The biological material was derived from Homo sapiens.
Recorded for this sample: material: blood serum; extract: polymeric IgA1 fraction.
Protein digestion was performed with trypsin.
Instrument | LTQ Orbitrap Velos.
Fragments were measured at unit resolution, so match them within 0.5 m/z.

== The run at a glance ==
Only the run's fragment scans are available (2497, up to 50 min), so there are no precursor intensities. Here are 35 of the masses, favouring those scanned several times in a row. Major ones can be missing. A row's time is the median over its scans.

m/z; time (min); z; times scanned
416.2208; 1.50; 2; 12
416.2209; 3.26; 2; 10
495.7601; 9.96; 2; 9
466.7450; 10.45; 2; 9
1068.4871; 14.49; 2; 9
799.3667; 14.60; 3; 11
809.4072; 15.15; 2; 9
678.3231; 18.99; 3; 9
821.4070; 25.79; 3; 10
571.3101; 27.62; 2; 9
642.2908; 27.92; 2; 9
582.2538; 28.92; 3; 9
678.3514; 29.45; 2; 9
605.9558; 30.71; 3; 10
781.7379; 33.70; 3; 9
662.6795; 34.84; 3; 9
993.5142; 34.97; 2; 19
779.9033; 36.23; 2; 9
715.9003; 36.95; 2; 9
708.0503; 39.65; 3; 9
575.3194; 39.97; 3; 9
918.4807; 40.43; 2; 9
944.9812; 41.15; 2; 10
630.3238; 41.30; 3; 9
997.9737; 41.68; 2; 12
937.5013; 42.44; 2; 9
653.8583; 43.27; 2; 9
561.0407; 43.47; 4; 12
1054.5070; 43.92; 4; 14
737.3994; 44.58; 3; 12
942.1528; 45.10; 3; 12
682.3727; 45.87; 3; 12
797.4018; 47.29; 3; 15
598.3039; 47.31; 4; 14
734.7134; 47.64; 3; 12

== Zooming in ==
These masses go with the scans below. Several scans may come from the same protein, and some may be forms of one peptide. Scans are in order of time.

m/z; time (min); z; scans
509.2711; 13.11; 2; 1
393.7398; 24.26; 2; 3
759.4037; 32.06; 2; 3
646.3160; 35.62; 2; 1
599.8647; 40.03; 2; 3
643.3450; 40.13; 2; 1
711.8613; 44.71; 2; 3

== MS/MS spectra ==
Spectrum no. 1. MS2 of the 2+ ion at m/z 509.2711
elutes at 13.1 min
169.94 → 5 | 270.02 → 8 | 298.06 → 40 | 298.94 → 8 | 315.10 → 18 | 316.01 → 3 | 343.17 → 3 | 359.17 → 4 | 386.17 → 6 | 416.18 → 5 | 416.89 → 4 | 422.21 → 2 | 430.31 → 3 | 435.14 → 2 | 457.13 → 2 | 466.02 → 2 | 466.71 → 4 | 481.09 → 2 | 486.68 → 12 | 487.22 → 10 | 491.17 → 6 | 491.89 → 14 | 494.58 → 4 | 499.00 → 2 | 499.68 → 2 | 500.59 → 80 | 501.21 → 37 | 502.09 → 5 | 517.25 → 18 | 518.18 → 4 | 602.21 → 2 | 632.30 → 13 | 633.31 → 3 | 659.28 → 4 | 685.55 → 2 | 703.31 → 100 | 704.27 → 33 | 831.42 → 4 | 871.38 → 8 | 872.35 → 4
ID: WKADSSPVK
Assignment confidence: firm
Assignments:
  343.17 y_3
  430.31 y_4
  517.25 y_5
  632.30 y_6
  703.31 y_7
  831.42 y_8
  416.18 y_8²⁺
  315.10 b_2
  386.17 b_3
  501.21 b_4
  871.38 b_8
  298.06 b_2-NH3
  500.59 p-H2O²⁺
  502.09 b_4 M+1
  518.18 y_5 M+1
  633.31 y_6 M+1
  704.27 y_7 M+1
  872.35 b_8 M+1

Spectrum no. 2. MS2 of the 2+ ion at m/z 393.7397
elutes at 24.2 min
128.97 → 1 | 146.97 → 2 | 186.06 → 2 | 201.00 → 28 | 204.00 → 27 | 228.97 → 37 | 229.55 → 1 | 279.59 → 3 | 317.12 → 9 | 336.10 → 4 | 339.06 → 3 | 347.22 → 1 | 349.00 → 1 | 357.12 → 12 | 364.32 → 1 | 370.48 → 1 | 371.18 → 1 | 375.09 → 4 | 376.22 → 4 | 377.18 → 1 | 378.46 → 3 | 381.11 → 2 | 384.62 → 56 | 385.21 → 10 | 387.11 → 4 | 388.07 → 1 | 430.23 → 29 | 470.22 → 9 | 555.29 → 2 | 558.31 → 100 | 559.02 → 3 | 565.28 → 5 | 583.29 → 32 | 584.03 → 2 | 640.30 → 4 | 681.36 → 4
ID: DLQLLGK
Assignment confidence: firm
Assignments:
  204.00 y_2
  317.12 y_3
  430.23 y_4
  558.31 y_5
  279.59 y_5²⁺
  336.10 y_6²⁺
  228.97 b_2
  357.12 b_3
  470.22 b_4
  583.29 b_5
  640.30 b_6
  339.06 b_3-H2O
  565.28 b_5-H2O
  201.00 a_2
  384.62 p-H2O²⁺

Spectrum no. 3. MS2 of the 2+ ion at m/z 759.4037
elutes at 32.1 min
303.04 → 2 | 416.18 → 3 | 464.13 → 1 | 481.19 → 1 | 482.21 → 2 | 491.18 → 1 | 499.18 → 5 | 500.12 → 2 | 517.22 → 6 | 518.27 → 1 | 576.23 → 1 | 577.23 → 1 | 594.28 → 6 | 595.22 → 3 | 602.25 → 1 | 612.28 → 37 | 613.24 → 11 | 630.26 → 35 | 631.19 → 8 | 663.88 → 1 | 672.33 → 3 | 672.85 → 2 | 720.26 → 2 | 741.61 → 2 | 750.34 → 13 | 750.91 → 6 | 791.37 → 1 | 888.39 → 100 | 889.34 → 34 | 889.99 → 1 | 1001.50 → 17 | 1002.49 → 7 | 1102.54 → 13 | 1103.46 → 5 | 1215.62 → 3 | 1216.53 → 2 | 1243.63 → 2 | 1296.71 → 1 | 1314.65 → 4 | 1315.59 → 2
ID: SSQLTLPATQCLAGK
Assignment confidence: firm
Assignments:
  491.18 y_5
  888.39 y_9
  1001.50 y_10
  1102.54 y_11
  672.33 y_13²⁺
  416.18 b_4
  517.22 b_5
  630.26 b_6
  1243.63 b_12
  1314.65 b_13
  499.18 b_5-H2O
  612.28 b_6-H2O
  750.34 p-H2O²⁺
  518.27 b_5 M+1
  631.19 b_6 M+1
  889.34 y_9 M+1
  1002.49 y_10 M+1
  1103.46 y_11 M+1
  1315.59 b_13 M+1

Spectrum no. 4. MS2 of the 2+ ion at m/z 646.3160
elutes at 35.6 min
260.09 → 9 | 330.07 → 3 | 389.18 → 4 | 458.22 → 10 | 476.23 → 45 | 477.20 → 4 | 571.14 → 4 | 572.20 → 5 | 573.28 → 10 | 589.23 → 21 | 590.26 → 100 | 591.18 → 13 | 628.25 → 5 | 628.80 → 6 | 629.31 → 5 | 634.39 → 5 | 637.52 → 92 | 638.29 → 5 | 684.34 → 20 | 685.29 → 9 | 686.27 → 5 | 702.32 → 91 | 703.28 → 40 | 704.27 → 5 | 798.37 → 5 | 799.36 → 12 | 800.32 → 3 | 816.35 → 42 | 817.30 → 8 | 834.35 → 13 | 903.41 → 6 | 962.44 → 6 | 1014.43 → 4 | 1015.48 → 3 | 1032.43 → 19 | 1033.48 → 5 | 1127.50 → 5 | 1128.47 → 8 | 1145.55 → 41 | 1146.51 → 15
ID: TIDQMLNSELQ
Assignment confidence: firm
Assignments:
  260.09 y_2
  389.18 y_3
  476.23 y_4
  590.26 y_5
  834.35 y_7
  962.44 y_8
  330.07 b_3
  458.22 b_4
  589.23 b_5
  702.32 b_6
  816.35 b_7
  903.41 b_8
  1032.43 b_9
  1145.55 b_10
  573.28 y_5-NH3
  571.14 b_5-H2O
  684.34 b_6-H2O
  798.37 b_7-H2O
  799.36 b_7-NH3
  1014.43 b_9-H2O
  1127.50 b_10-H2O
  1128.47 b_10-NH3
  637.52 p-H2O²⁺
  477.20 y_4 M+1
  591.18 y_5 M+1
  800.32 b_7-NH3 M+1
  1033.48 b_9 M+1
  1146.51 b_10 M+1

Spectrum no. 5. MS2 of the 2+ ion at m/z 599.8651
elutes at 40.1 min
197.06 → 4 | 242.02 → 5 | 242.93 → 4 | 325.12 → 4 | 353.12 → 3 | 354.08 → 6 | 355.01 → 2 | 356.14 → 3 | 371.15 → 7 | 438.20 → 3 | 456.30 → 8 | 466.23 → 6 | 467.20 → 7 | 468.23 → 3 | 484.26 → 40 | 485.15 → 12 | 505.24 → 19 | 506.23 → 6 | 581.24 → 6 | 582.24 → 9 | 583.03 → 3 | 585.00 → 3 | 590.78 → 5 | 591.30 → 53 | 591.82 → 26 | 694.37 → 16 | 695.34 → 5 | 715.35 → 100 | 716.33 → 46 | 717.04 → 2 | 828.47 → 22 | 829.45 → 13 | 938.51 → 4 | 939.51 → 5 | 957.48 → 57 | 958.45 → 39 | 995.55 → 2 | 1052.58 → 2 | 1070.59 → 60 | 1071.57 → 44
ID: KIEIPLPFGGK
Assignment confidence: firm
Assignments:
  505.24 y_5
  715.35 y_7
  828.47 y_8
  957.48 y_9
  1070.59 y_10
  242.02 b_2
  371.15 b_3
  484.26 b_4
  581.24 b_5
  694.37 b_6
  938.51 b_8
  995.55 b_9
  939.51 y_9-H2O
  353.12 b_3-H2O
  354.08 b_3-NH3
  466.23 b_4-H2O
  467.20 b_4-NH3
  456.30 a_4
  590.78 p-H2O²⁺
  591.82 p-NH3²⁺
  468.23 b_4-NH3 M+1
  485.15 b_4 M+1
  506.23 y_5 M+1
  695.34 b_6 M+1
  716.33 y_7 M+1
  829.45 y_8 M+1
  958.45 y_9 M+1
  1071.57 y_10 M+1

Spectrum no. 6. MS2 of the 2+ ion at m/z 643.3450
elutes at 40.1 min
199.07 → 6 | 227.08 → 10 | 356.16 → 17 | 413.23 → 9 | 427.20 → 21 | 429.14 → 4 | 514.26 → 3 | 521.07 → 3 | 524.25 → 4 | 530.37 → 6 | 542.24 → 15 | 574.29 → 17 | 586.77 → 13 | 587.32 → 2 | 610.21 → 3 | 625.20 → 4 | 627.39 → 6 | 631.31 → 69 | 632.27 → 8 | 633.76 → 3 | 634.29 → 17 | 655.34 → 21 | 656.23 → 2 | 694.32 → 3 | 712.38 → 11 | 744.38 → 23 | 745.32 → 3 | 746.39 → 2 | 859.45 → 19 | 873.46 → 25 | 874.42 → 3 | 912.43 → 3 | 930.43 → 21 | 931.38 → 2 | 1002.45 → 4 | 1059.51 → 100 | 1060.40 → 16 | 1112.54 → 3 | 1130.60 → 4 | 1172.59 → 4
ID: ILGEELGFASLH
Assignment confidence: firm
Assignments:
  356.16 y_3
  427.20 y_4
  574.29 y_5
  631.31 y_6
  744.38 y_7
  873.46 y_8
  1002.45 y_9
  1059.51 y_10
  530.37 y_10²⁺
  1172.59 y_11
  586.77 y_11²⁺
  227.08 b_2
  413.23 b_4
  542.24 b_5
  655.34 b_6
  712.38 b_7
  859.45 b_8
  930.43 b_9
  1130.60 b_11
  524.25 b_5-H2O
  694.32 b_7-H2O
  912.43 b_9-H2O
  1112.54 b_11-H2O
  199.07 a_2
  514.26 a_5
  627.39 a_6
  634.29 p-H2O²⁺
  632.27 y_6 M+1
  656.23 b_6 M+1
  745.32 y_7 M+1
  874.42 y_8 M+1
  931.38 b_9 M+1
  1060.40 y_10 M+1

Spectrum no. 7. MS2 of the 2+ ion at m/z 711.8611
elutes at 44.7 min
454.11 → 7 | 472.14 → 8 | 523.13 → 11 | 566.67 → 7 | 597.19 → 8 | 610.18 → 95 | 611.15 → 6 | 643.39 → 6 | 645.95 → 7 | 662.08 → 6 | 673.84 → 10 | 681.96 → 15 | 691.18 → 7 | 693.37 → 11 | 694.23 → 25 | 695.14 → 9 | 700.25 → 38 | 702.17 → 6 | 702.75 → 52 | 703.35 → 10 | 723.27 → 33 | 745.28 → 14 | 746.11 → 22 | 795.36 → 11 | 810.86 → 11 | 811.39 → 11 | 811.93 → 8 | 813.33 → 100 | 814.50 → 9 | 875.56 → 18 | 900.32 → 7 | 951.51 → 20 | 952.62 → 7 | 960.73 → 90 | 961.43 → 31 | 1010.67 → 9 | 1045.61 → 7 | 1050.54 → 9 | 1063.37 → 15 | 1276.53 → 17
ID: ADSVVDLLSYNVQ
Assignment confidence: firm
Assignments:
  523.13 y_4
  610.18 y_5
  723.27 y_6
  951.51 y_8
  1050.54 y_9
  472.14 b_5
  700.25 b_7
  813.33 b_8
  900.32 b_9
  1063.37 b_10
  1276.53 b_12
  454.11 b_5-H2O
  795.36 b_8-H2O
  702.75 p-H2O²⁺
  611.15 y_5 M+1
  814.50 b_8 M+1
  952.62 y_8 M+1

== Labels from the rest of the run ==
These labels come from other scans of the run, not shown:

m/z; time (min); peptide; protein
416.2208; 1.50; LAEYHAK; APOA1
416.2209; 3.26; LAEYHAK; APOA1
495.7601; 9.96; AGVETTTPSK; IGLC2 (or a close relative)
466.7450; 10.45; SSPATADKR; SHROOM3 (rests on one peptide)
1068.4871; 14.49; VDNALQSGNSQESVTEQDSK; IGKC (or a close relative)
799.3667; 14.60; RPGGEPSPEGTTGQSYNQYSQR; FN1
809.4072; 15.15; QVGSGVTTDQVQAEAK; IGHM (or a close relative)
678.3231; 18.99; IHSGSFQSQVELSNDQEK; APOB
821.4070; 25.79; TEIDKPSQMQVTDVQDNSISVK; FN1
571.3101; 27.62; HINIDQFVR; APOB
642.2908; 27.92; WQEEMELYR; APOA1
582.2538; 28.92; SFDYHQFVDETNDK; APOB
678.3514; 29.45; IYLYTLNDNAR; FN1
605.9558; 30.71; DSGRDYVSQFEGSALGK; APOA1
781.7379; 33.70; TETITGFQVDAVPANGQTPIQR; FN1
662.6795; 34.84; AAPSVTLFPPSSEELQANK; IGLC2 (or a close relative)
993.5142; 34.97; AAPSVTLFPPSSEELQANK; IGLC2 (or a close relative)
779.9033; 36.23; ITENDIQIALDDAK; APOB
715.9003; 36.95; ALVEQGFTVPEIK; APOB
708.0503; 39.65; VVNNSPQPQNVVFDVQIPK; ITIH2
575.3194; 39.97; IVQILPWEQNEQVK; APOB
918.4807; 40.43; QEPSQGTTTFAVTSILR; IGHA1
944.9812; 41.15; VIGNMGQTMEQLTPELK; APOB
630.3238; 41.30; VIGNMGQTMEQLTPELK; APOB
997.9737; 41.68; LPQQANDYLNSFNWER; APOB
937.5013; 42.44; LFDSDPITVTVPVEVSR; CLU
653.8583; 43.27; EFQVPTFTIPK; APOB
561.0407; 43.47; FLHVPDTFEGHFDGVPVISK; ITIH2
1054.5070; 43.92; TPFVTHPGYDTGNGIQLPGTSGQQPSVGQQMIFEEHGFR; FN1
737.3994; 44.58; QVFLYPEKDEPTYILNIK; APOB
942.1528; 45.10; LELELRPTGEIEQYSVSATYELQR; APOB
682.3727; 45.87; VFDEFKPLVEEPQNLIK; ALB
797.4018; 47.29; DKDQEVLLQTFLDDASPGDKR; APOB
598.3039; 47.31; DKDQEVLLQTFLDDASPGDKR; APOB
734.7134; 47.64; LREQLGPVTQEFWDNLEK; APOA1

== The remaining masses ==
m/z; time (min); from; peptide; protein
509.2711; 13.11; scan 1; WKADSSPVK; IGLC2 (or a close relative)
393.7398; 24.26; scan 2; DLQLLGK; APOB
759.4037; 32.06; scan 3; SSQLTLPATQCLAGK; IGHA1
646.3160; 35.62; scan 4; TIDQMLNSELQ; APOB
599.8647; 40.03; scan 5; KIEIPLPFGGK; APOB
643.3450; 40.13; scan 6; ILGEELGFASLH; APOB
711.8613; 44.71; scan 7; ADSVVDLLSYNVQ; APOB

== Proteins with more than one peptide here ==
- Scans 2, 4, 5, 6 and 7: 5 peptides of Apolipoprotein B-100 (APOB, P04114). These scans cover residues 779-797, 1295-1305, 1393-1405 and 2675-2685 of its 4563 residues.